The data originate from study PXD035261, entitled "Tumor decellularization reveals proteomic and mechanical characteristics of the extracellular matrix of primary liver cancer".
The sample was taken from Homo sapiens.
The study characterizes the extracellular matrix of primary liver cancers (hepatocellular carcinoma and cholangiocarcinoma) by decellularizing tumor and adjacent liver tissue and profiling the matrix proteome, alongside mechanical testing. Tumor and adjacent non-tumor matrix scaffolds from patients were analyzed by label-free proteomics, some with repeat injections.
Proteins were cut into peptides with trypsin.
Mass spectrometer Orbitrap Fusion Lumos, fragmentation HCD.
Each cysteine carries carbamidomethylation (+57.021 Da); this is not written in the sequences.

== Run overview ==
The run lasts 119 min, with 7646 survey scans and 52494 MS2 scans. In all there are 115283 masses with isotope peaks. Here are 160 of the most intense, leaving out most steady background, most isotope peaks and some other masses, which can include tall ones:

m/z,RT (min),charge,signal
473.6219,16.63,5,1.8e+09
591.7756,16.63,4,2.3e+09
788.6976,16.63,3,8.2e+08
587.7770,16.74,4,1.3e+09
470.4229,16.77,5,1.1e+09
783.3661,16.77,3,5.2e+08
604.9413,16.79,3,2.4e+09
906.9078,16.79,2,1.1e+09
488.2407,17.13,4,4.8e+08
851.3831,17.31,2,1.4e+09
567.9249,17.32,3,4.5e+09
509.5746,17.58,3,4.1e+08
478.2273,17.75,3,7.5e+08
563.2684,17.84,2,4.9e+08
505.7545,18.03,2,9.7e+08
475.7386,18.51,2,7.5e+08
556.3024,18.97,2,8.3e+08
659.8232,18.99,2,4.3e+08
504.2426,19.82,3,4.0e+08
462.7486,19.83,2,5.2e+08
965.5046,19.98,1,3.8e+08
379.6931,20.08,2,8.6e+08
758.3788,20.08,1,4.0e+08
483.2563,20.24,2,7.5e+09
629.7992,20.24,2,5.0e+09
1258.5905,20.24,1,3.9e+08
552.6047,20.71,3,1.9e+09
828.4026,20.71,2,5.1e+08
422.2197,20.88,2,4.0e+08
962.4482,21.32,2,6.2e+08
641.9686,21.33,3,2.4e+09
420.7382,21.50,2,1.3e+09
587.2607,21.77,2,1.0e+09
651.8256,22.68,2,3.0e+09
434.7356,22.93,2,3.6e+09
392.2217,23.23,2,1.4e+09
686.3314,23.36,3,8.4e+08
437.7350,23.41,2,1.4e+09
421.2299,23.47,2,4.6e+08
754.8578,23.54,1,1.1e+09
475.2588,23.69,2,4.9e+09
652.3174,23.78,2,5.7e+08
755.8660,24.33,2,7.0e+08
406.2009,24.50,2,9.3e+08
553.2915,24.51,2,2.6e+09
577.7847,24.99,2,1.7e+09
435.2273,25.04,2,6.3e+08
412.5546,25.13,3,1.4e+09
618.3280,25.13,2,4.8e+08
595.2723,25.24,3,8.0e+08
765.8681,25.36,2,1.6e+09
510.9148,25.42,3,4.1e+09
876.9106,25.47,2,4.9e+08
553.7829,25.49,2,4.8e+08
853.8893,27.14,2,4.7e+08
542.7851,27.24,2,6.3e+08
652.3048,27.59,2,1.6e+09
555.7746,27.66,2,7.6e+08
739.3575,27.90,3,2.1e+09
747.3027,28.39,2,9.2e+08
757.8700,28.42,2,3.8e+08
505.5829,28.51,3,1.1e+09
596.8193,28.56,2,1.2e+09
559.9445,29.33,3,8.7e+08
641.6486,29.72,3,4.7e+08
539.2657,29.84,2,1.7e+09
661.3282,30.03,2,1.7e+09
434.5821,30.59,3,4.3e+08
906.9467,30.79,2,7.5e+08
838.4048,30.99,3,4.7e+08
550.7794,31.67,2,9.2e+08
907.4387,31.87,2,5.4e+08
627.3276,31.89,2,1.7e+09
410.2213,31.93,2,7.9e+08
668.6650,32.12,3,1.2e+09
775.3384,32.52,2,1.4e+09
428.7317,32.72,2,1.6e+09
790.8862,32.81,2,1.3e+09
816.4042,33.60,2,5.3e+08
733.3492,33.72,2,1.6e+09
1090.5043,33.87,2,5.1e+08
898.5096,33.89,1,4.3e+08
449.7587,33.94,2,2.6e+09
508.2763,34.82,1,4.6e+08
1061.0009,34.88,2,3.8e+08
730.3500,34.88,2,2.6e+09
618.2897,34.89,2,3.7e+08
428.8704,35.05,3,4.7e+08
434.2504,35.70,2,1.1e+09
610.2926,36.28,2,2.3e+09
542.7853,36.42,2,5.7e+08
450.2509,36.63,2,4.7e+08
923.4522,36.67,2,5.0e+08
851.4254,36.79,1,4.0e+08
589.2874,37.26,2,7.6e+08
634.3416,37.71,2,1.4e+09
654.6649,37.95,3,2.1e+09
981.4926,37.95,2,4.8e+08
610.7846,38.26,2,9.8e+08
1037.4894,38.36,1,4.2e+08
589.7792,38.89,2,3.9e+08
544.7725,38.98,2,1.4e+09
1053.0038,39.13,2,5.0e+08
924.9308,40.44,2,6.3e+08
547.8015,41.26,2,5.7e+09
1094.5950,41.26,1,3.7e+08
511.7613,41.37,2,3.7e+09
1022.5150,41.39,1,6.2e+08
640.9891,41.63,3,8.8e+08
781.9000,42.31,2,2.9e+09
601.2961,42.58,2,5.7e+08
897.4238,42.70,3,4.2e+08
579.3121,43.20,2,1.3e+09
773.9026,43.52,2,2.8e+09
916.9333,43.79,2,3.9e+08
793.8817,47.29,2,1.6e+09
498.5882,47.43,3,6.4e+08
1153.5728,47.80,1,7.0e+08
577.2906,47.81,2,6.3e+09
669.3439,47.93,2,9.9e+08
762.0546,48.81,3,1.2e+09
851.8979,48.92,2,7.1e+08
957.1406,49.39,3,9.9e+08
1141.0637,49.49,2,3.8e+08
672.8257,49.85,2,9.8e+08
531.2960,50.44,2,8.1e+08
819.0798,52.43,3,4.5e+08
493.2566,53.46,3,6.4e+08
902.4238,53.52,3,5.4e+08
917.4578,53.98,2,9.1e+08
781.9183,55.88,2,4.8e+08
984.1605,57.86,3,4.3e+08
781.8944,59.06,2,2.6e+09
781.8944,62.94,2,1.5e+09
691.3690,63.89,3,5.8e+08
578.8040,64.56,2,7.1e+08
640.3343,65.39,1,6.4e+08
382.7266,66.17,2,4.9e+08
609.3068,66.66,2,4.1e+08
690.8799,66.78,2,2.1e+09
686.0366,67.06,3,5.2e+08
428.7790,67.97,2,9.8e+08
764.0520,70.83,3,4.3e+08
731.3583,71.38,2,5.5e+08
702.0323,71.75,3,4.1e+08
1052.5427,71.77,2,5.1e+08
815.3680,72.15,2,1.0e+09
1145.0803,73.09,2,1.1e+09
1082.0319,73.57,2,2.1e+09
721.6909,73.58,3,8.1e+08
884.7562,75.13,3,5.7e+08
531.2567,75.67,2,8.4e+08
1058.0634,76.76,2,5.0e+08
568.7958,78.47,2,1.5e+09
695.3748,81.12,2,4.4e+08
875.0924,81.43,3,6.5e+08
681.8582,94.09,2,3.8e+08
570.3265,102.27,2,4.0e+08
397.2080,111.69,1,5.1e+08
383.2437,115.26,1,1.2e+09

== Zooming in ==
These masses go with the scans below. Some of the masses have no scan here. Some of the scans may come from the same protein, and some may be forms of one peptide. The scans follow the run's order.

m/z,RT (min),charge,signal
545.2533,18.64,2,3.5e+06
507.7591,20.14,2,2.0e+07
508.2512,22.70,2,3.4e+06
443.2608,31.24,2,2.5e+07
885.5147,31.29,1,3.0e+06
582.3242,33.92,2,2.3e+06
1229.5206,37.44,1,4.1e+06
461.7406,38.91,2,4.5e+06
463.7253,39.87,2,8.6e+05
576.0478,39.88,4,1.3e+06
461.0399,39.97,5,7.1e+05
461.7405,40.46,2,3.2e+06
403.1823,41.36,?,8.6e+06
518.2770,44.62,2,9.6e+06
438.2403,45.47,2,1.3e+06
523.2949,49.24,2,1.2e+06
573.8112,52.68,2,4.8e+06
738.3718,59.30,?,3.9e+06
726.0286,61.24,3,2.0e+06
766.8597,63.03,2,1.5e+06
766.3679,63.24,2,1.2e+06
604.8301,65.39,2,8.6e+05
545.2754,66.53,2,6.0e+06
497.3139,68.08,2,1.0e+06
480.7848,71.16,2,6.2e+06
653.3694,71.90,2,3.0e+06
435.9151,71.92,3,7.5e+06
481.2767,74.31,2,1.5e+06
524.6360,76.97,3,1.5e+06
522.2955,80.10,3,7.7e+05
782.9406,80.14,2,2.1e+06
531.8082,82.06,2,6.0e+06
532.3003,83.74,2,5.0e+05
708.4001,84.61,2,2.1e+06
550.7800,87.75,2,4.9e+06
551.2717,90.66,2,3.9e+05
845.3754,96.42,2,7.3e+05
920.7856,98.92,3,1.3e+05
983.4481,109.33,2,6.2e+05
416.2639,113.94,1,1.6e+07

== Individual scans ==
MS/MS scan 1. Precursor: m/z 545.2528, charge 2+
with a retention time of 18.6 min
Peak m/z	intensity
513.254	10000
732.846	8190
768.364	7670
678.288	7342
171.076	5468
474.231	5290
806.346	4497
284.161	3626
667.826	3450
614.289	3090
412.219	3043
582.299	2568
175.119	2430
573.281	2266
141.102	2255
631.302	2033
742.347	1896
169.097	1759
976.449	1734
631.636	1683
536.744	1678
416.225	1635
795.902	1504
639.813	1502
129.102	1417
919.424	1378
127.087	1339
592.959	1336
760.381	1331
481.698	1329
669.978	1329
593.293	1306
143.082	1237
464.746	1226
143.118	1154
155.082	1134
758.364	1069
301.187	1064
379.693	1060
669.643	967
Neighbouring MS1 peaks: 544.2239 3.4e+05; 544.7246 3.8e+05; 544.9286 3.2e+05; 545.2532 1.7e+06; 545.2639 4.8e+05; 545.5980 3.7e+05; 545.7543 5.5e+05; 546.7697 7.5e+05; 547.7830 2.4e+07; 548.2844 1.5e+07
Call: AVCGQP[+15.9949]GMPR as its M+1 isotope (doubtful) / AVCGQPGM[+15.9949]PR as its M+1 isotope (doubtful)
These differ only in where the modification sits.
From: Carbohydrate sulfotransferase 14 (CHST14, Q8NCH0), if the peptide is right
Assigned peaks under the best match:
175.119: y1
573.281: y5
758.364: y7
143.118: a2

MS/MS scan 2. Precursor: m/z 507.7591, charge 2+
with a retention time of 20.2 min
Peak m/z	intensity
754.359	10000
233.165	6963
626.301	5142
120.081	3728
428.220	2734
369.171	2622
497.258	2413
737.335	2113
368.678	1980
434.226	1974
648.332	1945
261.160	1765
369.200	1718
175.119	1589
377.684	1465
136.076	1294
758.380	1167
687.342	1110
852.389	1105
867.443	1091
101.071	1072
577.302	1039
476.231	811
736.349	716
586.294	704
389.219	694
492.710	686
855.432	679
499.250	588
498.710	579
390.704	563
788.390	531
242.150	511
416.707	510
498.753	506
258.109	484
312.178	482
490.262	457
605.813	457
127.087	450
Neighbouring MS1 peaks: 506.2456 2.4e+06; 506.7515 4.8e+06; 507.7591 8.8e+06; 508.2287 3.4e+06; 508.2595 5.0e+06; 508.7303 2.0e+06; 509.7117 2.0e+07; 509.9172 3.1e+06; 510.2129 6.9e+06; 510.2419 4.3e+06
Call: FLQEQGHR (confident)
From: Complement component C8 gamma chain (C8G, P07360)
Assigned peaks:
175.119: y1
312.178: y2
369.200: y3
497.258: y4
626.301: y5
754.359: y6
377.684: y6^2
867.443: y7
434.226: y7^2
261.160: b2
389.219: b3
736.349: y6-H2O
737.335: y6-NH3
368.678: y6-H2O^2
369.171: y6-NH3^2
233.165: a2
498.753: precursor-H2O^2
499.250: precursor-NH3^2
242.150: LQ internal
258.109: QE internal
101.071: Q immonium
120.081: F immonium

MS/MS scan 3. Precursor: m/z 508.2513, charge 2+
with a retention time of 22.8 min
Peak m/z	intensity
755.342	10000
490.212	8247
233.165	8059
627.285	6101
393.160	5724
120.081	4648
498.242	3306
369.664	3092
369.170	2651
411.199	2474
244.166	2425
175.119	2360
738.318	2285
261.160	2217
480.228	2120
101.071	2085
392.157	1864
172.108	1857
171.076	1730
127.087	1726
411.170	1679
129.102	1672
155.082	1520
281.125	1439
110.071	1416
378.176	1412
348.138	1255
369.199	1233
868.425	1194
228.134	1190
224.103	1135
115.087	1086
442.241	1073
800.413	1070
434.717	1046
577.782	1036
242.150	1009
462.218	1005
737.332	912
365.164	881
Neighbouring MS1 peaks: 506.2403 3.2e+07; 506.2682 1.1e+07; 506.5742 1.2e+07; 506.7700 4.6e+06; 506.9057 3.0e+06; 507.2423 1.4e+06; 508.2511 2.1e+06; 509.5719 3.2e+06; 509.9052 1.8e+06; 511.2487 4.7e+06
Against scan 2, the neutral mass is about 0.98 Da heavier. Shared peaks include scan 2's b2, y1 and y3. Shifted by that mass, divided by the ion's charge: that scan's y4 to 498.242, y5 to 627.285, y6 to 755.342, y6^2 to 378.176, y7 to 868.425.
Call: FLQEQ[+0.9840]GHR (confident)
From: Complement component C8 gamma chain (C8G, P07360)
Assigned peaks:
175.119: y1
369.199: y3
498.242: y4
627.285: y5
755.342: y6
378.176: y6^2
868.425: y7
434.717: y7^2
261.160: b2
480.228: y4-H2O
737.332: y6-H2O
738.318: y6-NH3
369.170: y6-H2O^2
369.664: y6-NH3^2
233.165: a2
242.150: LQ internal
101.071: Q immonium
110.071: H immonium
120.081: F immonium

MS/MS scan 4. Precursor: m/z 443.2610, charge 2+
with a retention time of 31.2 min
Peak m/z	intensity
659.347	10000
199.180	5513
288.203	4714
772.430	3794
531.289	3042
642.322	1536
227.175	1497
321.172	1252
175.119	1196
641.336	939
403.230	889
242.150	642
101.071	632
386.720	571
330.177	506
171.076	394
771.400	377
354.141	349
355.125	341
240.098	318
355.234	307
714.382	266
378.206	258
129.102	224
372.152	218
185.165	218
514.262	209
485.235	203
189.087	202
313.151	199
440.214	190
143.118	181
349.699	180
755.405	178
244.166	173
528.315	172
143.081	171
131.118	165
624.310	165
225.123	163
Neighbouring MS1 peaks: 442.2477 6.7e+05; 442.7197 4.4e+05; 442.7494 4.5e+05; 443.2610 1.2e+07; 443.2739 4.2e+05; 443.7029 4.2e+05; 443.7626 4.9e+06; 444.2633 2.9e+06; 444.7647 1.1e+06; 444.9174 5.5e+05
Call: ILQQDIR (confident)
From: Protein Wnt-6 (WNT6, Q9Y6F9)
Assigned peaks:
175.119: y1
288.203: y2
403.230: y3
531.289: y4
659.347: y5
330.177: y5^2
772.430: y6
386.720: y6^2
227.175: b2
355.234: b3
514.262: y4-NH3
641.336: y5-H2O
642.322: y5-NH3
321.172: y5-H2O^2
755.405: y6-NH3
378.206: y6-NH3^2
199.180: a2
242.150: LQ internal
372.152: QQD internal
485.235: LQQD internal
101.071: Q immonium

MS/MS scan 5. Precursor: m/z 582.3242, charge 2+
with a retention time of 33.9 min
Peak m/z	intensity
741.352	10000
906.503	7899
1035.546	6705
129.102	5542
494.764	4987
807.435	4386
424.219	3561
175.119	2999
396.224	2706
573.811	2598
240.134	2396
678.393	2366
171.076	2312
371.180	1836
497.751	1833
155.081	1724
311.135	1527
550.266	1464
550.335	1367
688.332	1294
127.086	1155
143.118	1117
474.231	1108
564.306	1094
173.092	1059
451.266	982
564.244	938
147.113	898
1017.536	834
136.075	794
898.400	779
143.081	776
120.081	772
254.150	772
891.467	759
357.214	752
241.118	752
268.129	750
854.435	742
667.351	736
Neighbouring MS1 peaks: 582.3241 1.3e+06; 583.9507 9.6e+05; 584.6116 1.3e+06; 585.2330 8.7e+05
Call: KEVEQVYLR (confident)
From: Meteorin-like protein (METRNL, Q641Q3)
Assigned peaks:
175.119: y1
451.266: y3
550.335: y4
678.393: y5
807.435: y6
906.503: y7
1035.546: y8
357.214: b3
1017.536: y8-H2O
240.134: b2-H2O
241.118: b2-NH3
573.811: precursor-NH3^2
136.075: Y immonium

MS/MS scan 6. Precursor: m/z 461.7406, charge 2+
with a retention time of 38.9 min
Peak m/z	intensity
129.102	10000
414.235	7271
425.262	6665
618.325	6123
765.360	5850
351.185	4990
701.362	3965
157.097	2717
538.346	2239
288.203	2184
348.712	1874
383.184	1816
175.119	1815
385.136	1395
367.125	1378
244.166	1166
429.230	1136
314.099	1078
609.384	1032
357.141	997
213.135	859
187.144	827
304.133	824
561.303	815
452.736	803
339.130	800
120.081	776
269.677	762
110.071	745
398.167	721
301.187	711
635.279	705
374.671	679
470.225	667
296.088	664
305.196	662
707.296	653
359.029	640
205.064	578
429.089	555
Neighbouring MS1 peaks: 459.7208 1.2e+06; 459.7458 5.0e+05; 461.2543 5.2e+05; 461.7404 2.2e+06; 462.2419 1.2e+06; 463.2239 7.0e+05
Call: [-17.0265]-QDSAIHLR (confident)
From: Meteorin-like protein (METRNL, Q641Q3)
Assigned peaks:
175.119: y1
288.203: y2
425.262: y3
538.346: y4
269.677: y4^2
609.384: y5
305.196: y5^2
348.712: y6^2
314.099: b3
385.136: b4
635.279: b6
296.088: b3-H2O
367.125: b4-H2O
357.141: a4
452.736: precursor-H2O^2
110.071: H immonium

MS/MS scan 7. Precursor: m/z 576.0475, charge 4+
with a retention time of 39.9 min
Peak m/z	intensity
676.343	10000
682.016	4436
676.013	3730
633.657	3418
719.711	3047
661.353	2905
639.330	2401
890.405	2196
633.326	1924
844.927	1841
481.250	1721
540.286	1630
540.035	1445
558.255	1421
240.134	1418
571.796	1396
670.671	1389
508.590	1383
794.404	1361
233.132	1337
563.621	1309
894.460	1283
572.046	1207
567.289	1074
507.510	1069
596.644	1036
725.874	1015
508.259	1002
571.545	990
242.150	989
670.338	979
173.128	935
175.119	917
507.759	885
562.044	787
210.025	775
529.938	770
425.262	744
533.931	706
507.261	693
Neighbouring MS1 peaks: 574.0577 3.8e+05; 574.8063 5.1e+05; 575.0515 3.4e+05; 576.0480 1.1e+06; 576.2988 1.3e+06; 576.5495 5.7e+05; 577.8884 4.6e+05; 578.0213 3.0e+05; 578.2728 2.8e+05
Call: GSIQQVTHEPERQDSAIHLR (confident)
From: Meteorin-like protein (METRNL, Q641Q3)
Assigned peaks:
175.119: y1
425.262: y3
661.353: y11^2
725.874: y12^2
794.404: y13^2
529.938: y13^3
844.927: y14^2
563.621: y14^3
894.460: y15^2
596.644: y15^3
639.330: y16^3
682.016: y17^3
719.711: y18^3
540.035: y18^4
240.134: b3-H2O
571.545: precursor-H2O^4
571.796: precursor-NH3^4
540.286: y18^4 isotope
572.046: precursor-NH3^4 isotope

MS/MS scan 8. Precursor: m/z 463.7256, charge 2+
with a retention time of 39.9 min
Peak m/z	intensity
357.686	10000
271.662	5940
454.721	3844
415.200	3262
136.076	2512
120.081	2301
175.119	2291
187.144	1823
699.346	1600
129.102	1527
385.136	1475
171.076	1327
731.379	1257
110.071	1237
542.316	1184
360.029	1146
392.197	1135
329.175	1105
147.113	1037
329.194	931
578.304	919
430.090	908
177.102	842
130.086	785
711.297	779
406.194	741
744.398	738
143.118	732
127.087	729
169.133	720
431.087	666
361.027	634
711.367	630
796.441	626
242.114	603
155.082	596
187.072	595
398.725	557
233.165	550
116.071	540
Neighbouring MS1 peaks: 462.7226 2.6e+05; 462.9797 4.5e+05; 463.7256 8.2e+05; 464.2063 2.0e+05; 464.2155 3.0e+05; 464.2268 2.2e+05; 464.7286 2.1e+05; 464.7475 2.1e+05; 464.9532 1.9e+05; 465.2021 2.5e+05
Call: PDGDGRPGR (confident)
From: Meteorin-like protein (METRNL, Q641Q3)
Assigned peaks:
175.119: y1
329.194: y3
542.316: y5
271.662: y5^2
329.175: y6^2
357.686: y7^2
415.200: y8^2
385.136: b4
406.194: y8-H2O^2
242.114: a3
454.721: precursor-H2O^2
127.087: PG-CO internal
155.082: PG internal

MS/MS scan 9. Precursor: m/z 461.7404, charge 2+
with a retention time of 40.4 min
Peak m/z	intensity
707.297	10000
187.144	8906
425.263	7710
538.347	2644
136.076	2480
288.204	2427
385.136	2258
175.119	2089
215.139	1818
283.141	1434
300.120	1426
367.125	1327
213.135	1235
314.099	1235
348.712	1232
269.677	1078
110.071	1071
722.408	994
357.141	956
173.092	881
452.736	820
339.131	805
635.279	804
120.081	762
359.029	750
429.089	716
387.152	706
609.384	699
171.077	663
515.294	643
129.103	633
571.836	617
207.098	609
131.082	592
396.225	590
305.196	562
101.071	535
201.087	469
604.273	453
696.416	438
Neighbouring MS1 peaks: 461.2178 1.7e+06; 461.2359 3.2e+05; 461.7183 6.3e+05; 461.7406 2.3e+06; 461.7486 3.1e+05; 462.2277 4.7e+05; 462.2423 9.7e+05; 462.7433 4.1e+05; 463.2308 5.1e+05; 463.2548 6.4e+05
The same precursor as scan 6, but 2 min later. Shared peaks include scan 6's y1, y2, y3, y4, y4^2, y5, y5^2 and y6^2.
Call: [-17.0265]-QDSAIHLR (confident)
From: Meteorin-like protein (METRNL, Q641Q3)
Assigned peaks:
175.119: y1
288.204: y2
425.263: y3
538.347: y4
269.677: y4^2
609.384: y5
305.196: y5^2
696.416: y6
348.712: y6^2
314.099: b3
385.136: b4
635.279: b6
367.125: b4-H2O
357.141: a4
452.736: precursor-H2O^2
101.071: Q immonium
110.071: H immonium

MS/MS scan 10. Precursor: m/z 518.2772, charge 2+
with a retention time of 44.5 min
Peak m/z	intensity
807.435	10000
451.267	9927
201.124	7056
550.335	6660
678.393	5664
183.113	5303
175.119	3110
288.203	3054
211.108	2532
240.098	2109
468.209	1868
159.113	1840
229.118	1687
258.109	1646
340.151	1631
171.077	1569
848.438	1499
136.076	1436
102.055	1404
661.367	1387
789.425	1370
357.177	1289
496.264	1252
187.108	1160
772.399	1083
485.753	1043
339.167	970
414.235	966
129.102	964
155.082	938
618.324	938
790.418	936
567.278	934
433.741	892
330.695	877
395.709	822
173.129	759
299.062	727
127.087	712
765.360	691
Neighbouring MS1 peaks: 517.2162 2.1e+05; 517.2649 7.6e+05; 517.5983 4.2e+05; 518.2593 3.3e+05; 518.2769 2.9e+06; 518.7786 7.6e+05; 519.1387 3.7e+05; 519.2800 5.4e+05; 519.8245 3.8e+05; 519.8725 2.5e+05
Relative to scan 5, the neutral mass is about 128.09 Da lighter. Shared peaks include that scan's y1, y3, y4, y5 and y6. Moved by the same mass: scan 5's b3 to 229.118 (b2 here).
Call: EVEQVYLR (confident)
From: Meteorin-like protein (METRNL, Q641Q3)
Assigned peaks:
175.119: y1
288.203: y2
451.267: y3
550.335: y4
678.393: y5
807.435: y6
229.118: b2
661.367: y5-NH3
789.425: y6-H2O
790.418: y6-NH3
395.709: y6-NH3^2
211.108: b2-H2O
340.151: b3-H2O
468.209: b4-H2O
567.278: b5-H2O
102.055: a1
201.124: a2
240.098: EQ-H2O internal
258.109: EQ internal
339.167: VEQ-H2O internal
357.177: VEQ internal
136.076: Y immonium

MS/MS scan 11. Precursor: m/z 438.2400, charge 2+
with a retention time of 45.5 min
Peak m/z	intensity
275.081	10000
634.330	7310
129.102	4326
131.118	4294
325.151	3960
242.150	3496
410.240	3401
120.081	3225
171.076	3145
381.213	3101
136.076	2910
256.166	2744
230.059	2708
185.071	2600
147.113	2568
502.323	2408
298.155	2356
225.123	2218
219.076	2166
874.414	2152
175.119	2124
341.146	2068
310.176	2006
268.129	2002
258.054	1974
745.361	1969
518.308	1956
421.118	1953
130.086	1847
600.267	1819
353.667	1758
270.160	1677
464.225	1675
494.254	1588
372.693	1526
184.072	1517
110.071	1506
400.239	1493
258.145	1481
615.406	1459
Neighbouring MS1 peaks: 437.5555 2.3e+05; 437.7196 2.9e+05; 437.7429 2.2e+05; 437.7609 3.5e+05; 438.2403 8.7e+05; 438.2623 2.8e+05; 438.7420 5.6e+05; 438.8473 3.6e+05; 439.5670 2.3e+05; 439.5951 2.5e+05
Call: not identified

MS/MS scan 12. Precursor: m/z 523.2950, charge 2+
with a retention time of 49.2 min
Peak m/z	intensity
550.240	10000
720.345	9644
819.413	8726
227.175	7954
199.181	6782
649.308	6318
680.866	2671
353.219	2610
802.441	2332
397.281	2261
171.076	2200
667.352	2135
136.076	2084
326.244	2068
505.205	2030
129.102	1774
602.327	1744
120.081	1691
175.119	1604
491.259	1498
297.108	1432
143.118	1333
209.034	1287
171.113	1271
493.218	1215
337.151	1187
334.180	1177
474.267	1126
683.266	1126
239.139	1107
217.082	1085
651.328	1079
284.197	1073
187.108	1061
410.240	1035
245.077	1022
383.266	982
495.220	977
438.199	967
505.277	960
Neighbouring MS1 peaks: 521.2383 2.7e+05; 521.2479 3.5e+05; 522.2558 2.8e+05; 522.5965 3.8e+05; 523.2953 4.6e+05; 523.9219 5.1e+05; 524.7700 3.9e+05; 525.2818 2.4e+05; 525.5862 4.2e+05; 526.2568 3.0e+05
Call: LLVAVGSACR (confident)
From: Complement component C8 gamma chain (C8G, P07360)
Assigned peaks:
175.119: y1
493.218: y4
550.240: y5
649.308: y6
720.345: y7
819.413: y8
227.175: b2
326.244: b3
397.281: b4
199.181: a2
143.118: VA-CO internal
171.113: VA internal
284.197: LVA internal
383.266: LVAV internal

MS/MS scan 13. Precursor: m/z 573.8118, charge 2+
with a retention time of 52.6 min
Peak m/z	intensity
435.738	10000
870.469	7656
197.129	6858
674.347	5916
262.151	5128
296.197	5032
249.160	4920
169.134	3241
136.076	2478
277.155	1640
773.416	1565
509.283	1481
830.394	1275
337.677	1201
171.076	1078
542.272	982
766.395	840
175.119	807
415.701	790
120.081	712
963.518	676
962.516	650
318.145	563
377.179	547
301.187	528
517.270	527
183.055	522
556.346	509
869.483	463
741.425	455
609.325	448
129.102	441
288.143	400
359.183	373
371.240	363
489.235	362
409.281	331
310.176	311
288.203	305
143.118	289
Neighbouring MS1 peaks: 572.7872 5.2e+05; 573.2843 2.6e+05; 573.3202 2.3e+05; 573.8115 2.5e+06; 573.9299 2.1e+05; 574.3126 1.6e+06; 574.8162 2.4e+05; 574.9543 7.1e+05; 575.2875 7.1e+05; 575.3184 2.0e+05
Call: LYPVVPTN[+0.9840]SR (confident)
From: Sterol 26-hydroxylase, mitochondrial (CYP27A1, Q02318)
Assigned peaks:
175.119: y1
262.151: y2
377.179: y3
288.143: y5^2
674.347: y6
337.677: y6^2
773.416: y7
870.469: y8
435.738: y8^2
517.270: y9^2
277.155: b2
249.160: a2
169.134: PV-CO internal
197.129: PV internal
296.197: PVV internal
609.325: PVVPTN[+0.9840] internal
136.076: Y immonium

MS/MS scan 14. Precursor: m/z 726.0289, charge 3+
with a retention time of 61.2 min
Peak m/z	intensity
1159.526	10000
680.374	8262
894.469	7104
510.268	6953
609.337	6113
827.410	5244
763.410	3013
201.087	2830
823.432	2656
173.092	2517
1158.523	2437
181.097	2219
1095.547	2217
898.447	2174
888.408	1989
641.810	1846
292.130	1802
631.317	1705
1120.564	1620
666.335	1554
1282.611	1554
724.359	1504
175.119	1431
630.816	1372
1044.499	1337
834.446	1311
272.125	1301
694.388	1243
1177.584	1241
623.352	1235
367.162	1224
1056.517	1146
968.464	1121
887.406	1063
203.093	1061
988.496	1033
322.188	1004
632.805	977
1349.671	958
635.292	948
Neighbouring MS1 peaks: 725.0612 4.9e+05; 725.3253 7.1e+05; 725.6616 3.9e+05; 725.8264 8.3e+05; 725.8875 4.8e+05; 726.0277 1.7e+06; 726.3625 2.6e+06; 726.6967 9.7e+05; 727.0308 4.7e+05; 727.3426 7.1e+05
Call: AEATTLHVAPQ[+0.9840]GTAM[+15.9949]AVSTFR (confident)
From: Complement component C8 gamma chain (C8G, P07360)
Assigned peaks:
175.119: y1
322.188: y2
510.268: y4
609.337: y5
680.374: y6
827.410: y7
898.447: y8
1056.517: y10
1282.611: y12
641.810: y12^2
988.496: y19^2
201.087: b2
272.125: b3
724.359: b7
823.432: b8
894.469: b9
1120.564: b11
1177.584: b12
1349.671: b14
763.410: y7-CH4SO
834.446: y8-CH4SO
632.805: y12-H2O^2
630.816: b13-H2O^2
666.335: b14-H2O^2
173.092: a2
631.317: b13-H2O^2 isotope

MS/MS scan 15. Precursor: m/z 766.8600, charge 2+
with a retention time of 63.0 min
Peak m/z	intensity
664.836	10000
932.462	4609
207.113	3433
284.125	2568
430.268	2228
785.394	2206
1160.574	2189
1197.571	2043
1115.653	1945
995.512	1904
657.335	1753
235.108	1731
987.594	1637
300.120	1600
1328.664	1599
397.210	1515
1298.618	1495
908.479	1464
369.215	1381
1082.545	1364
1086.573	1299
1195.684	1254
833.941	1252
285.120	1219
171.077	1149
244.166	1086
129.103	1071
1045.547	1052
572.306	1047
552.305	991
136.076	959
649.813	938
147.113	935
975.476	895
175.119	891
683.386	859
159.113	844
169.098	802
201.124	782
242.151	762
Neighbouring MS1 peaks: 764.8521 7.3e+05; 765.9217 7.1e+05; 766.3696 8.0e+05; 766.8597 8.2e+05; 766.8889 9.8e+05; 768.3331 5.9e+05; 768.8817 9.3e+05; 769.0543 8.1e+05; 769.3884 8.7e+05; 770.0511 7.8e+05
Call: SFTDSSGAN[+0.9840]IYLEK (fairly confident)
From: Meteorin-like protein (METRNL, Q641Q3)
Assigned peaks:
147.113: y1
552.305: y4
908.479: y8
995.512: y9
1082.545: y10
1197.571: y11
1298.618: y12
649.813: y12^2
235.108: b2
129.103: y1-H2O
207.113: a2
136.076: Y immonium

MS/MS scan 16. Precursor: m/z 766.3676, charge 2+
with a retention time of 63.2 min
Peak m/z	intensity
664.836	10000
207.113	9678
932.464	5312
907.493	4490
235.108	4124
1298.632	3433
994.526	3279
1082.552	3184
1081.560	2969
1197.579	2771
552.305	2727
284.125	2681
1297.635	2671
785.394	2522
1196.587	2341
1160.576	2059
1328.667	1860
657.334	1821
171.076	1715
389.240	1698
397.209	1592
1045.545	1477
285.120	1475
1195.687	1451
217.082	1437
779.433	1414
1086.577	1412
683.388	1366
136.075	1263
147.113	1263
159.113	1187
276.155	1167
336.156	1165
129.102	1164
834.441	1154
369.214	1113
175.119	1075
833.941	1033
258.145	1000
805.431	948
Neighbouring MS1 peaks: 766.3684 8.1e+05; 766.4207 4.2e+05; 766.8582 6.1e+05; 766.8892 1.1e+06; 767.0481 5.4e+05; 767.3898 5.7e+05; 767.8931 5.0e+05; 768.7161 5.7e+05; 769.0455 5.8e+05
Against scan 15, the neutral mass is about 0.98 Da lighter. Recurring here: that scan's b2, y1 and y4. Moved by the same mass: that scan's y8 to 907.493, y9 to 994.526, y10 to 1081.560, y11 to 1196.587, y12 to 1297.635.
Call: SFTDSSGANIYLEK (confident)
From: Meteorin-like protein (METRNL, Q641Q3)
Assigned peaks:
147.113: y1
276.155: y2
389.240: y3
552.305: y4
779.433: y6
907.493: y8
994.526: y9
1081.560: y10
1196.587: y11
1297.635: y12
235.108: b2
336.156: b3
129.102: y1-H2O
258.145: y2-H2O
207.113: a2
217.082: TD internal
136.075: Y immonium
1298.632: y12 isotope

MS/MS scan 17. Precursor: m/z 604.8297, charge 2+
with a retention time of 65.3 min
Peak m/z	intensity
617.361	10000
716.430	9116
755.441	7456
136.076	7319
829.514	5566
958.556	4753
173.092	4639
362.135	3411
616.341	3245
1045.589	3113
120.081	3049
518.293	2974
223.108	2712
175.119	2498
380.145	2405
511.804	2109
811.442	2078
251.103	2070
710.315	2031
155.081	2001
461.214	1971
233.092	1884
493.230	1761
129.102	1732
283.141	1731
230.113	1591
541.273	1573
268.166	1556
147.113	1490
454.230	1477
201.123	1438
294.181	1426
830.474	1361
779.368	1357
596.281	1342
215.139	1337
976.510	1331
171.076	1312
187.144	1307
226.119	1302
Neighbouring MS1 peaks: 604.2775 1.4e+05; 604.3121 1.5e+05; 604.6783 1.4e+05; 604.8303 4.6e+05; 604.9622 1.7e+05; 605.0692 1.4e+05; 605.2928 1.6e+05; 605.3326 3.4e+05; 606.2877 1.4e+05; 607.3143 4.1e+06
Call: YSQ[+0.9840]LVVETIR (confident)
From: Histone H1.10 (H1-10, Q92522)
Assigned peaks:
175.119: y1
518.293: y4
617.361: y5
716.430: y6
829.514: y7
958.556: y8
1045.589: y9
251.103: b2
380.145: b3
493.230: b4
233.092: b2-H2O
362.135: b3-H2O
223.108: a2
187.144: TI-CO internal
215.139: TI internal
136.076: Y immonium

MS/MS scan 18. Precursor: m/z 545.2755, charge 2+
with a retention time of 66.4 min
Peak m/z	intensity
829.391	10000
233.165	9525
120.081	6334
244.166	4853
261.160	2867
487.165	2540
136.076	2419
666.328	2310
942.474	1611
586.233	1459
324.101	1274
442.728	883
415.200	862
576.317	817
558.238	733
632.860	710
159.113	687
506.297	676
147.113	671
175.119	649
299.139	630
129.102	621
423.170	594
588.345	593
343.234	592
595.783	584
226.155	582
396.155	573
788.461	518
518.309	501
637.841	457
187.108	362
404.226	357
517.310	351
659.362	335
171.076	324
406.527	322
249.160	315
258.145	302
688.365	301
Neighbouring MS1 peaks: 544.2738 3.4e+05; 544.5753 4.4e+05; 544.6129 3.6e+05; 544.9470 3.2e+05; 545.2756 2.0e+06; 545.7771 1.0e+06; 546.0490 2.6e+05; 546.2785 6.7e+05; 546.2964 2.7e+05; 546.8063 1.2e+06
Call: FLYCYVPK (confident)
From: Carbohydrate sulfotransferase 14 (CHST14, Q8NCH0)
Assigned peaks:
147.113: y1
244.166: y2
343.234: y3
506.297: y4
666.328: y5
829.391: y6
415.200: y6^2
942.474: y7
261.160: b2
129.102: y1-H2O
226.155: y2-H2O
233.165: a2
324.101: YC internal
423.170: CYV internal
487.165: YCY internal
586.233: YCYV internal
120.081: F immonium
136.076: Y immonium

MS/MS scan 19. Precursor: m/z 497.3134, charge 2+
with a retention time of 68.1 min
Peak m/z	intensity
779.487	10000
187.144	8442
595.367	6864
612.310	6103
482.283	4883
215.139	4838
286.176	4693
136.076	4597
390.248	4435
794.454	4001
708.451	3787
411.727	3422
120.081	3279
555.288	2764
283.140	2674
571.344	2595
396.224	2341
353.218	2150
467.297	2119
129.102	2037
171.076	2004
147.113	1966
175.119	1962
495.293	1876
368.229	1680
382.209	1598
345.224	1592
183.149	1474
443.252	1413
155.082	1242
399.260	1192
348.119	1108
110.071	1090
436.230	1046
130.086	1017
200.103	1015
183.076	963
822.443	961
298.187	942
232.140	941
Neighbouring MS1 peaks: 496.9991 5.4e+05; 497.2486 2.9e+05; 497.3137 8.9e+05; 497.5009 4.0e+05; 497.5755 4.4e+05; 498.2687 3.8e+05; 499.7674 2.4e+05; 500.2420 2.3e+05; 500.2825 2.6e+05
Call: TLAILHLGR (confident)
From: Podocan-like protein 1 (PODNL1, Q6PEZ8)
Assigned peaks:
175.119: y1
232.140: y2
345.224: y3
482.283: y4
595.367: y5
298.187: y5^2
708.451: y6
779.487: y7
390.248: y7^2
215.139: b2
286.176: b3
399.260: b4
187.144: a2
110.071: H immonium

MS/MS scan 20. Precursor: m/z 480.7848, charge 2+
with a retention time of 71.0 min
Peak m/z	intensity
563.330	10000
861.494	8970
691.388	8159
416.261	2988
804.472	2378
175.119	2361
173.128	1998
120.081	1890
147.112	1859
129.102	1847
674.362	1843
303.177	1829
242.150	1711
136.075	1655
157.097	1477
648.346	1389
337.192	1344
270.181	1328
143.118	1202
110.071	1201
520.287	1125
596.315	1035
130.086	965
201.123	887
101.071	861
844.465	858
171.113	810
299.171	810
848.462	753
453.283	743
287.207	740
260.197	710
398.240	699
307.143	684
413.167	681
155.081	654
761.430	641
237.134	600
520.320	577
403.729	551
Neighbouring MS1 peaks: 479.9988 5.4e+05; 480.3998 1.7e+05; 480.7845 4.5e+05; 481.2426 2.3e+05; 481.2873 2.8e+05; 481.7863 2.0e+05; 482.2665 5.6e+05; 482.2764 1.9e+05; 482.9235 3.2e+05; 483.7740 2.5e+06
Call: VGLQFLQR (confident)
From: Sterol 26-hydroxylase, mitochondrial (CYP27A1, Q02318)
Assigned peaks:
175.119: y1
303.177: y2
416.261: y3
563.330: y4
691.388: y5
804.472: y6
861.494: y7
157.097: b2
270.181: b3
398.240: b4
674.362: y5-NH3
844.465: y7-NH3
129.102: a2
143.118: GL-CO internal
171.113: GL internal
242.150: LQ internal
299.171: GLQ internal
101.071: Q immonium
120.081: F immonium

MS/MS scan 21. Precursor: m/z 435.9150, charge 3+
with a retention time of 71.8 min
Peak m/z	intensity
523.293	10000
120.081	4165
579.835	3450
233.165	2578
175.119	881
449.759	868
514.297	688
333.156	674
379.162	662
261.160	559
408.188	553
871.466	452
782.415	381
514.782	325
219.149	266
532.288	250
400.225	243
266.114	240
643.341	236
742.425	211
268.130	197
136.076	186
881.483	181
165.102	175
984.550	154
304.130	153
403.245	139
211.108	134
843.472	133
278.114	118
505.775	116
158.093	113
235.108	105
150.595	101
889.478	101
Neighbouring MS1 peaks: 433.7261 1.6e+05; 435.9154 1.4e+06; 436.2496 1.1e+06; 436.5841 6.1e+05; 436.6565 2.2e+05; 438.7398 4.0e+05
Call: FLFVREPLER (confident)
From: Carbohydrate sulfotransferase 14 (CHST14, Q8NCH0)
Assigned peaks:
175.119: y1
514.297: y4
643.341: y5
400.225: y6^2
449.759: y7^2
523.293: y8^2
579.835: y9^2
261.160: b2
158.093: y1-NH3
782.415: y6-NH3
881.483: y7-NH3
514.782: y8-NH3^2
233.165: a2
403.245: FVR internal
532.288: FVRE internal
120.081: F immonium

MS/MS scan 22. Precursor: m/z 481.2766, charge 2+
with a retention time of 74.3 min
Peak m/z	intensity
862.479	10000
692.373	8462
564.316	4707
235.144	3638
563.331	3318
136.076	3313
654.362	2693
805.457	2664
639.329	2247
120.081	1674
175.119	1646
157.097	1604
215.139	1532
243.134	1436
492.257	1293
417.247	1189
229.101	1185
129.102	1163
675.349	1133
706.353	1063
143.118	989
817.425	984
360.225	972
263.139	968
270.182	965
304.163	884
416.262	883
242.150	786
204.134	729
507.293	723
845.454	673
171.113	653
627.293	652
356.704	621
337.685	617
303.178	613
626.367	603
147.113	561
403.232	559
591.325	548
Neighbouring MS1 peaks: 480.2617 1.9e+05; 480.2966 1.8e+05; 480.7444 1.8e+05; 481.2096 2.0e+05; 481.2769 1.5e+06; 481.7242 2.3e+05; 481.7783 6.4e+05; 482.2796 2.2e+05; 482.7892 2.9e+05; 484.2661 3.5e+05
Compared with scan 20, the neutral mass is about 0.98 Da heavier. Recurring here: scan 20's b2, b3 and y1. Moved by the same mass: that scan's y2 to 304.163, y3 to 417.247, y4 to 564.316, y5 to 692.373, y6 to 805.457.
Call: VGLQFLQ[+0.9840]R (leaning) / VGLQ[+0.9840]FLQR (doubtful)
These differ only in where the modification sits.
From: Sterol 26-hydroxylase, mitochondrial (CYP27A1, Q02318)
Assigned peaks under the best match:
175.119: y1
304.163: y2
417.247: y3
564.316: y4
692.373: y5
805.457: y6
403.232: y6^2
862.479: y7
157.097: b2
270.182: b3
675.349: y5-NH3
845.454: y7-NH3
129.102: a2
143.118: GL-CO internal
171.113: GL internal
215.139: LQ[+0.9840]-CO internal
242.150: LQ internal
243.134: LQ[+0.9840] internal
120.081: F immonium

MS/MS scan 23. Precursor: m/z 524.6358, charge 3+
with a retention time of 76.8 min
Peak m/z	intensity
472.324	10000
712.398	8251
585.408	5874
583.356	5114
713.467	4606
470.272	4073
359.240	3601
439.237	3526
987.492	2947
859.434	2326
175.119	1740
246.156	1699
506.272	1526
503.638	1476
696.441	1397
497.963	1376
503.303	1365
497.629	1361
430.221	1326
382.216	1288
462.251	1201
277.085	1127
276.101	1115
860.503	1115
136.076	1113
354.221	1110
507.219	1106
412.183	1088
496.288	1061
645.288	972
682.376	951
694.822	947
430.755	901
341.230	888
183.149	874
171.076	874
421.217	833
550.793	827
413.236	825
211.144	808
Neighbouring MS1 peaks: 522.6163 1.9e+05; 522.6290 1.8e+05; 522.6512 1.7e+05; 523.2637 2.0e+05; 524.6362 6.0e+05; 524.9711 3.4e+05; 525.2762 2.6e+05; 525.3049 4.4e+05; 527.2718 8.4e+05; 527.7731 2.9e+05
Call: RIAELEM[+15.9949]QLLLAR (confident)
From: Sterol 26-hydroxylase, mitochondrial (CYP27A1, Q02318)
Assigned peaks:
175.119: y1
246.156: y2
359.240: y3
472.324: y4
585.408: y5
713.467: y6
860.503: y7
430.755: y7^2
341.230: b3
470.272: b4
583.356: b5
712.398: b6
859.434: b7
430.221: b7^2
987.492: b8
550.793: b9^2
696.441: y6-NH3
421.217: b7-H2O^2
503.303: precursor-CH4SO^3
276.101: M[+15.9949]Q internal
277.085: EM[+15.9949] internal
503.638: precursor-CH4SO^3 isotope

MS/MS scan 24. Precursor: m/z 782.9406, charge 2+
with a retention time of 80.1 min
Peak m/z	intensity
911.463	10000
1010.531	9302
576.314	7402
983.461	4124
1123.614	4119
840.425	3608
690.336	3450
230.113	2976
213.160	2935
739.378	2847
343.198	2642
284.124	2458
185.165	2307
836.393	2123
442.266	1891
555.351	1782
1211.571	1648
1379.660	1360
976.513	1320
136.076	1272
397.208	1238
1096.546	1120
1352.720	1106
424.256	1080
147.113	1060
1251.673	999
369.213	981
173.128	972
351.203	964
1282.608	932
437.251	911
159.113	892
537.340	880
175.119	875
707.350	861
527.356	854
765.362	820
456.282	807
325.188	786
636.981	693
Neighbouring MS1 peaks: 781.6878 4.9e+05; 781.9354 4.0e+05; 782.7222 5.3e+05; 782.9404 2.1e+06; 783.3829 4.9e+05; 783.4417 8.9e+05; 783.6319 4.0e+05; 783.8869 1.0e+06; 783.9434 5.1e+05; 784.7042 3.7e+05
Call: VLTQLVATYPQGFK (confident)
From: Isoform CYP4F3B of Cytochrome P450 4F3 (CYP4F3, Q08477-2) (or a close relative)
Assigned peaks:
147.113: y1
351.203: y3
576.314: y5
739.378: y6
840.425: y7
911.463: y8
1010.531: y9
1123.614: y10
1251.673: y11
1352.720: y12
213.160: b2
442.266: b4
555.351: b5
424.256: b4-H2O
537.340: b5-H2O
185.165: a2
527.356: a5
230.113: TQ internal
325.188: LTQ-H2O internal
343.198: LTQ internal
456.282: LTQL internal
136.076: Y immonium

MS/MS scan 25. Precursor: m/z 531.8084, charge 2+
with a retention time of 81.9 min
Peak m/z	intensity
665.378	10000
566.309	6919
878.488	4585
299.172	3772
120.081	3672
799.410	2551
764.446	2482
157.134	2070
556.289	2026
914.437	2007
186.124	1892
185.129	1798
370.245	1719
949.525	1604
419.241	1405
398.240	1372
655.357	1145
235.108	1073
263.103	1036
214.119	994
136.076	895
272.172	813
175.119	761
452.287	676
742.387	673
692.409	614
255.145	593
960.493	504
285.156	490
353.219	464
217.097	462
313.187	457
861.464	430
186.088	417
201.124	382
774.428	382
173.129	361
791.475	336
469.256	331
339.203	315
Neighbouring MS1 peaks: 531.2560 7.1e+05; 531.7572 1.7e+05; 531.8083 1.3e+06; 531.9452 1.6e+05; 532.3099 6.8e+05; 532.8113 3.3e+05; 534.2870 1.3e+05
Call: LANVVFFPR (confident)
From: Platelet-derived growth factor D (PDGFD, Q9GZP0)
Assigned peaks:
175.119: y1
272.172: y2
419.241: y3
566.309: y4
665.378: y5
764.446: y6
878.488: y7
949.525: y8
185.129: b2
299.172: b3
398.240: b4
255.145: y2-NH3
861.464: y7-NH3
157.134: a2
370.245: a4
186.088: AN internal
186.124: NV-CO internal
214.119: NV internal
285.156: ANV internal
313.187: NVV internal
120.081: F immonium

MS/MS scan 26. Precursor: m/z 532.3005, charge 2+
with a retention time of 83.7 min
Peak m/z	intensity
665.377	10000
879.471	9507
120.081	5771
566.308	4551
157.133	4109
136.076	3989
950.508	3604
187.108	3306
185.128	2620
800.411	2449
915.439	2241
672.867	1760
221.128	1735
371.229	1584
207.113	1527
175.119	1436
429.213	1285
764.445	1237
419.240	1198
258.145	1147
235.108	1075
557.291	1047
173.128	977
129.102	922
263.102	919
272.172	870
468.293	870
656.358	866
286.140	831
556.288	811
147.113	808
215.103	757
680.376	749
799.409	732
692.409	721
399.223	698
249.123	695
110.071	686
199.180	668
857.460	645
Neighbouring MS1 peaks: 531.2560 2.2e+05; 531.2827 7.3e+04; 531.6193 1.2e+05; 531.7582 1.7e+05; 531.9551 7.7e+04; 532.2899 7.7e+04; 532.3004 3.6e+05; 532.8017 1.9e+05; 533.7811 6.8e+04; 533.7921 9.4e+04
Relative to scan 25, the neutral mass is about 0.98 Da heavier. The peaks in common include scan 25's b2, y1, y2, y3, y4, y5 and y6. Moved by the same mass: scan 25's b4 to 399.223, y7 to 879.471, y8 to 950.508.
Call: LAN[+0.9840]VVFFPR (confident)
From: Platelet-derived growth factor D (PDGFD, Q9GZP0)
Assigned peaks:
175.119: y1
272.172: y2
419.240: y3
566.308: y4
665.377: y5
764.445: y6
879.471: y7
950.508: y8
185.128: b2
399.223: b4
157.133: a2
371.229: a4
187.108: N[+0.9840]V-CO internal
215.103: N[+0.9840]V internal
286.140: AN[+0.9840]V internal
120.081: F immonium

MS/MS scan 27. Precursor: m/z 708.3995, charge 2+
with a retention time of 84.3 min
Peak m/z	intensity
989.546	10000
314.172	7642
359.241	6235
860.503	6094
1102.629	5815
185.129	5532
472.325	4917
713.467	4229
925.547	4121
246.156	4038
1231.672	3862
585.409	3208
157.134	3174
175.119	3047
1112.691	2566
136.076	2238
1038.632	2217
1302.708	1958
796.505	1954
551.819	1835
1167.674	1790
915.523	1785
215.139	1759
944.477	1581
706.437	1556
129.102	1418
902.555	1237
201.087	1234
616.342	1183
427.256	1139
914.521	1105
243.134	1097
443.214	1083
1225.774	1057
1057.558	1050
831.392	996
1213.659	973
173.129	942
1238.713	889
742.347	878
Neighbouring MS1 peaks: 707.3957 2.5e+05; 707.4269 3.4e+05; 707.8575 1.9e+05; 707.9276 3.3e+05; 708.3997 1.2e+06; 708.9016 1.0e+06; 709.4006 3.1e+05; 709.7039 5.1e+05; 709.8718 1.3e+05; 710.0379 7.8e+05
Relative to scan 23, this peptide measures about 156.10 Da lighter. Recurring here: that scan's y1, y2, y3, y4, y5, y6 and y7. Moved by the same mass: scan 23's b3 to 185.129 (b2 here), b4 to 314.172 (b3 here), b5 to 427.256 (b4 here), b8 to 831.392 (b7 here).
Call: IAELEM[+15.9949]QLLLAR (confident)
From: Sterol 26-hydroxylase, mitochondrial (CYP27A1, Q02318)
Assigned peaks:
175.119: y1
246.156: y2
359.241: y3
472.325: y4
585.409: y5
713.467: y6
860.503: y7
989.546: y8
1102.629: y9
551.819: y9^2
1231.672: y10
616.342: y10^2
1302.708: y11
185.129: b2
314.172: b3
427.256: b4
831.392: b7
944.477: b8
1057.558: b9
796.505: y7-CH4SO
925.547: y8-CH4SO
1038.632: y9-CH4SO
1167.674: y10-CH4SO
1213.659: y10-H2O
1238.713: y11-CH4SO
157.134: a2
201.087: AE internal
215.139: EL-CO internal
243.134: EL internal
443.214: AELE internal

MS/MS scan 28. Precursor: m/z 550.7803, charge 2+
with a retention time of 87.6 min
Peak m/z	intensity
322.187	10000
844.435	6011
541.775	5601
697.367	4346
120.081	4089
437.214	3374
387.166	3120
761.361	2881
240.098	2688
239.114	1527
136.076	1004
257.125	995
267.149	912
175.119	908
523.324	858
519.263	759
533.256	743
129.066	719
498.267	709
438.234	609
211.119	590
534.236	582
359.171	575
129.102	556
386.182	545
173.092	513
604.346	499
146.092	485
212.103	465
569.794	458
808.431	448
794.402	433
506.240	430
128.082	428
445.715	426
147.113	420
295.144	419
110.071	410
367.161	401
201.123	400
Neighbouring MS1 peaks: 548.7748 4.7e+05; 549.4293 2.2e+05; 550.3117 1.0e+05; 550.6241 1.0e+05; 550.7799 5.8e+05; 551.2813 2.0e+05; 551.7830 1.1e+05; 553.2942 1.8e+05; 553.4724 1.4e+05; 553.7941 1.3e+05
Call: QQFFIDFR (confident)
From: Inhibin beta B chain (INHBB, P09529)
Assigned peaks:
175.119: y1
322.187: y2
437.214: y3
697.367: y5
844.435: y6
257.125: b2
239.114: b2-H2O
240.098: b2-NH3
386.182: b3-H2O
387.166: b3-NH3
533.256: b4-H2O
534.236: b4-NH3
761.361: b6-H2O
541.775: precursor-H2O^2
267.149: FF-CO internal
295.144: FF internal
120.081: F immonium

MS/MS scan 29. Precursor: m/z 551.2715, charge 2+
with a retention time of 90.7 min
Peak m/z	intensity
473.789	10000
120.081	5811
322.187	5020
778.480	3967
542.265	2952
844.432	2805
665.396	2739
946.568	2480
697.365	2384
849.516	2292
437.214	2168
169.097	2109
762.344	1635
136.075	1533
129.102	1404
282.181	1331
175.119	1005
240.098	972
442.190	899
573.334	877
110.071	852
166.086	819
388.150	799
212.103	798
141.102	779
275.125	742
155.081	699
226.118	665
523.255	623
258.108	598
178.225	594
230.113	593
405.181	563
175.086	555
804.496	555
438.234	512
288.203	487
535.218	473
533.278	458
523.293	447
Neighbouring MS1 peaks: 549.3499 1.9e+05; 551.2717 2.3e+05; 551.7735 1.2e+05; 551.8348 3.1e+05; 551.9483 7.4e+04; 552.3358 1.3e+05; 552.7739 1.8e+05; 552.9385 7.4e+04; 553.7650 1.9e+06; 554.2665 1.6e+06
Relative to scan 28, this peptide measures about 0.98 Da heavier. Recurring here: that scan's y1, y2, y3, y5 and y6. Moved by the same mass: scan 28's b2 to 258.108.
Call: QQ[+0.9840]FFIDFR (fairly confident)
From: Inhibin beta B chain (INHBB, P09529)
Assigned peaks:
175.119: y1
322.187: y2
437.214: y3
697.365: y5
844.432: y6
258.108: b2
405.181: b3
240.098: b2-H2O
388.150: b3-NH3
535.218: b4-NH3
762.344: b6-H2O
230.113: a2
542.265: precursor-H2O^2
523.255: FFID internal
120.081: F immonium

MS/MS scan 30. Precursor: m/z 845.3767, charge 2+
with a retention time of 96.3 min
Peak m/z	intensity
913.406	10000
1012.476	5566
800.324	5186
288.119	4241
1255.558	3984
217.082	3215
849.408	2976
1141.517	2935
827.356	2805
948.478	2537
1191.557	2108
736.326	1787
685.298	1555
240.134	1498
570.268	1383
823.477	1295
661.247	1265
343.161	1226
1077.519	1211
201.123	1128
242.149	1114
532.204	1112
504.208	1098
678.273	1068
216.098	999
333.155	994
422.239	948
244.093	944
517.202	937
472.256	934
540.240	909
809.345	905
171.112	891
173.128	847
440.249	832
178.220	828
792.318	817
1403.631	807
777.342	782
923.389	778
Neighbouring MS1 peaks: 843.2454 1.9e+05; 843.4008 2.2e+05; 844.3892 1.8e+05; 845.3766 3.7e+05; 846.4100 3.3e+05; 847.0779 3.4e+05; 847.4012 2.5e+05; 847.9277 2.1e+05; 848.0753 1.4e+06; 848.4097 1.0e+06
Call: TDAFNEVIDDFM[+15.9949]TR (confident)
From: Sterol 26-hydroxylase, mitochondrial (CYP27A1, Q02318)
Assigned peaks:
570.268: y4
685.298: y5
800.324: y6
913.406: y7
1012.476: y8
1141.517: y9
1255.558: y10
217.082: b2
288.119: b3
678.273: b6
777.342: b7
736.326: y6-CH4SO
849.408: y7-CH4SO
948.478: y8-CH4SO
1077.519: y9-CH4SO
1191.557: y10-CH4SO
532.204: b5-NH3
661.247: b6-NH3
216.098: NE-CO internal
244.093: NE internal
333.155: AFN internal
343.161: NEV internal

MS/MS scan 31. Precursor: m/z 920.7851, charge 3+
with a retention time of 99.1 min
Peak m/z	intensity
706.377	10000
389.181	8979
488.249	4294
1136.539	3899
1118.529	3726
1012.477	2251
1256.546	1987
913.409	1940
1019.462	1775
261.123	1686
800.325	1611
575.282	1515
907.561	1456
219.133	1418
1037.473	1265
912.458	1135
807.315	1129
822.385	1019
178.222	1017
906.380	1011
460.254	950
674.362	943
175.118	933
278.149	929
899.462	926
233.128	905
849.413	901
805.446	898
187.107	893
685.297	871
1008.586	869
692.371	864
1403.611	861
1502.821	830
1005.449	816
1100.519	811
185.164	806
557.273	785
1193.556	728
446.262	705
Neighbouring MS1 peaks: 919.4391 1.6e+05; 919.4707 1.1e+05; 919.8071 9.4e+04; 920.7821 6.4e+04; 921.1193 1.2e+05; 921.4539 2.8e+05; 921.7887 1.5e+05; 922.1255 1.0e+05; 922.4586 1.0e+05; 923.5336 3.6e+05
Against scan 30, this peptide measures about 1070.59 Da heavier. Recurring here: that scan's y5, y6, y7 and y8.
Call: LLKPAEAALYTDAFN[+0.9840]EVIDDFM[+15.9949]TR (fairly confident)
From: Sterol 26-hydroxylase, mitochondrial (CYP27A1, Q02318)
Assigned peaks:
175.118: y1
685.297: y5
800.325: y6
913.409: y7
1012.477: y8
1256.546: y10
1403.611: y11
1019.462: y17^2
907.561: b9
849.413: y7-CH4SO

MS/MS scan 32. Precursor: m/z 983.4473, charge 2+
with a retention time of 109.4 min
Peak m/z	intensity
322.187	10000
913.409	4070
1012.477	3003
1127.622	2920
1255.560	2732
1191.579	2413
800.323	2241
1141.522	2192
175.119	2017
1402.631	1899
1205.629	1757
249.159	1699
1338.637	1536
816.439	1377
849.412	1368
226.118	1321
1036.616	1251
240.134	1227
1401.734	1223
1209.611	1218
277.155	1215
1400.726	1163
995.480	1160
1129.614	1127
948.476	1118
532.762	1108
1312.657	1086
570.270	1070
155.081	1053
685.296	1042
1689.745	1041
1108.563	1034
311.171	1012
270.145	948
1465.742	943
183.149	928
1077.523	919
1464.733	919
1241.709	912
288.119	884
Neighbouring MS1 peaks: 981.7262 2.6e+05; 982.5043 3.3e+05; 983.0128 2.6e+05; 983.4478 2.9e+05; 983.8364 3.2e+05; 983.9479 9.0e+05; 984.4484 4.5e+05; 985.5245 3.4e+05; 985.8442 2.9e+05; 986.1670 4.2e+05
Against scan 30, the neutral mass is about 276.14 Da heavier. Shared peaks include scan 30's y4, y5, y6, y7, y8, y9 and y10.
Call: LYTDAFNEVIDDFM[+15.9949]TR (confident)
From: Sterol 26-hydroxylase, mitochondrial (CYP27A1, Q02318)
Assigned peaks:
175.119: y1
570.270: y4
685.296: y5
800.323: y6
913.409: y7
1012.477: y8
1141.522: y9
1255.560: y10
1402.631: y11
1689.745: y14
277.155: b2
849.412: y7-CH4SO
948.476: y8-CH4SO
1077.523: y9-CH4SO
1338.637: y11-CH4SO
249.159: a2
288.119: TDA internal

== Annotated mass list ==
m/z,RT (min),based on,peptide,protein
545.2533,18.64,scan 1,AVCGQP[+15.9949]GMPR as its M+1 isotope (only a guess),"CHST14, if the peptide is right"
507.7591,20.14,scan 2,FLQEQGHR,C8G
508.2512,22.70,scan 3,FLQEQ[+0.9840]GHR,C8G
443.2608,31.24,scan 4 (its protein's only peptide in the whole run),ILQQDIR,WNT6 (rests on one peptide)
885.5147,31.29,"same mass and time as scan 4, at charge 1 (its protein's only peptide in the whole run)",ILQQDIR,WNT6 (rests on one peptide)
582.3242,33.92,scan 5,KEVEQVYLR,METRNL
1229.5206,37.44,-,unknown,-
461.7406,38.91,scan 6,[-17.0265]-QDSAIHLR,METRNL
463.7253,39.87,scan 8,PDGDGRPGR,METRNL
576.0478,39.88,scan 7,GSIQQVTHEPERQDSAIHLR,METRNL
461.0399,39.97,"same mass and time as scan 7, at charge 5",GSIQQVTHEPERQDSAIHLR,METRNL
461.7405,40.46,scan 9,[-17.0265]-QDSAIHLR,METRNL
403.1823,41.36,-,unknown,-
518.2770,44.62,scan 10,EVEQVYLR,METRNL
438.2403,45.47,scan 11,unknown,-
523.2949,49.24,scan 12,LLVAVGSACR,C8G
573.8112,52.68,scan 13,LYPVVPTN[+0.9840]SR,CYP27A1
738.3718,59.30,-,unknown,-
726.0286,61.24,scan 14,AEATTLHVAPQ[+0.9840]GTAM[+15.9949]AVSTFR,C8G
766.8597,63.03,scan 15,SFTDSSGAN[+0.9840]IYLEK,METRNL
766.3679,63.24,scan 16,SFTDSSGANIYLEK,METRNL
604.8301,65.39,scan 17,YSQ[+0.9840]LVVETIR,H1-10
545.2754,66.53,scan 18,FLYCYVPK,CHST14
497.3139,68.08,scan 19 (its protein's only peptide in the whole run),TLAILHLGR,PODNL1 (rests on one peptide)
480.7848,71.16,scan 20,VGLQFLQR,CYP27A1
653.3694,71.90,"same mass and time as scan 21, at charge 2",FLFVREPLER,CHST14
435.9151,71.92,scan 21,FLFVREPLER,CHST14
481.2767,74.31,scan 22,VGLQFLQ[+0.9840]R (site uncertain),CYP27A1
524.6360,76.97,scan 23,RIAELEM[+15.9949]QLLLAR,CYP27A1
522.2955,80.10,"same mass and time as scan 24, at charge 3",VLTQLVATYPQGFK,CYP4F3 (or a close relative)
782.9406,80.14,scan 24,VLTQLVATYPQGFK,CYP4F3 (or a close relative)
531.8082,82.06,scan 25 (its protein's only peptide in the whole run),LANVVFFPR,PDGFD (rests on one peptide)
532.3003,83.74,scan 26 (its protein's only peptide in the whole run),LAN[+0.9840]VVFFPR,PDGFD (rests on one peptide)
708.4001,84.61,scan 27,IAELEM[+15.9949]QLLLAR,CYP27A1
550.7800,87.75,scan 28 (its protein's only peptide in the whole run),QQFFIDFR,INHBB (rests on one peptide)
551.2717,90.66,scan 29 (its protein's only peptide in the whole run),QQ[+0.9840]FFIDFR,INHBB (rests on one peptide)
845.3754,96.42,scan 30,TDAFNEVIDDFM[+15.9949]TR,CYP27A1
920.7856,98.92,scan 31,LLKPAEAALYTDAFN[+0.9840]EVIDDFM[+15.9949]TR,CYP27A1
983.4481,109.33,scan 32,LYTDAFNEVIDDFM[+15.9949]TR,CYP27A1
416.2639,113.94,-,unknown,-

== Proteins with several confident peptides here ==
- Scans 2, 3, 12 and 14: 3 peptides of Complement component C8 gamma chain (C8G, P07360). These scans cover residues 52-90 of its 202 residues.
- Scans 5, 6, 7, 8, 9, 10, 15 and 16: 6 peptides of Meteorin-like protein (METRNL, Q641Q3). These scans cover residues 66-74, 110-123, 132-140 and 209-228 of its 311 residues.
- Scans 13, 20, 22, 23, 27, 30, 31 and 32: 7 peptides of Sterol 26-hydroxylase, mitochondrial (CYP27A1, Q02318). These scans cover residues 165-188, 396-405, 480-492 and 522-529 of its 531 residues.
- Scans 18 and 21: 2 peptides of Carbohydrate sulfotransferase 14 (CHST14, Q8NCH0). These scans cover residues 149-156 and 209-218 of its 376 residues. Scan 1 may belong here too.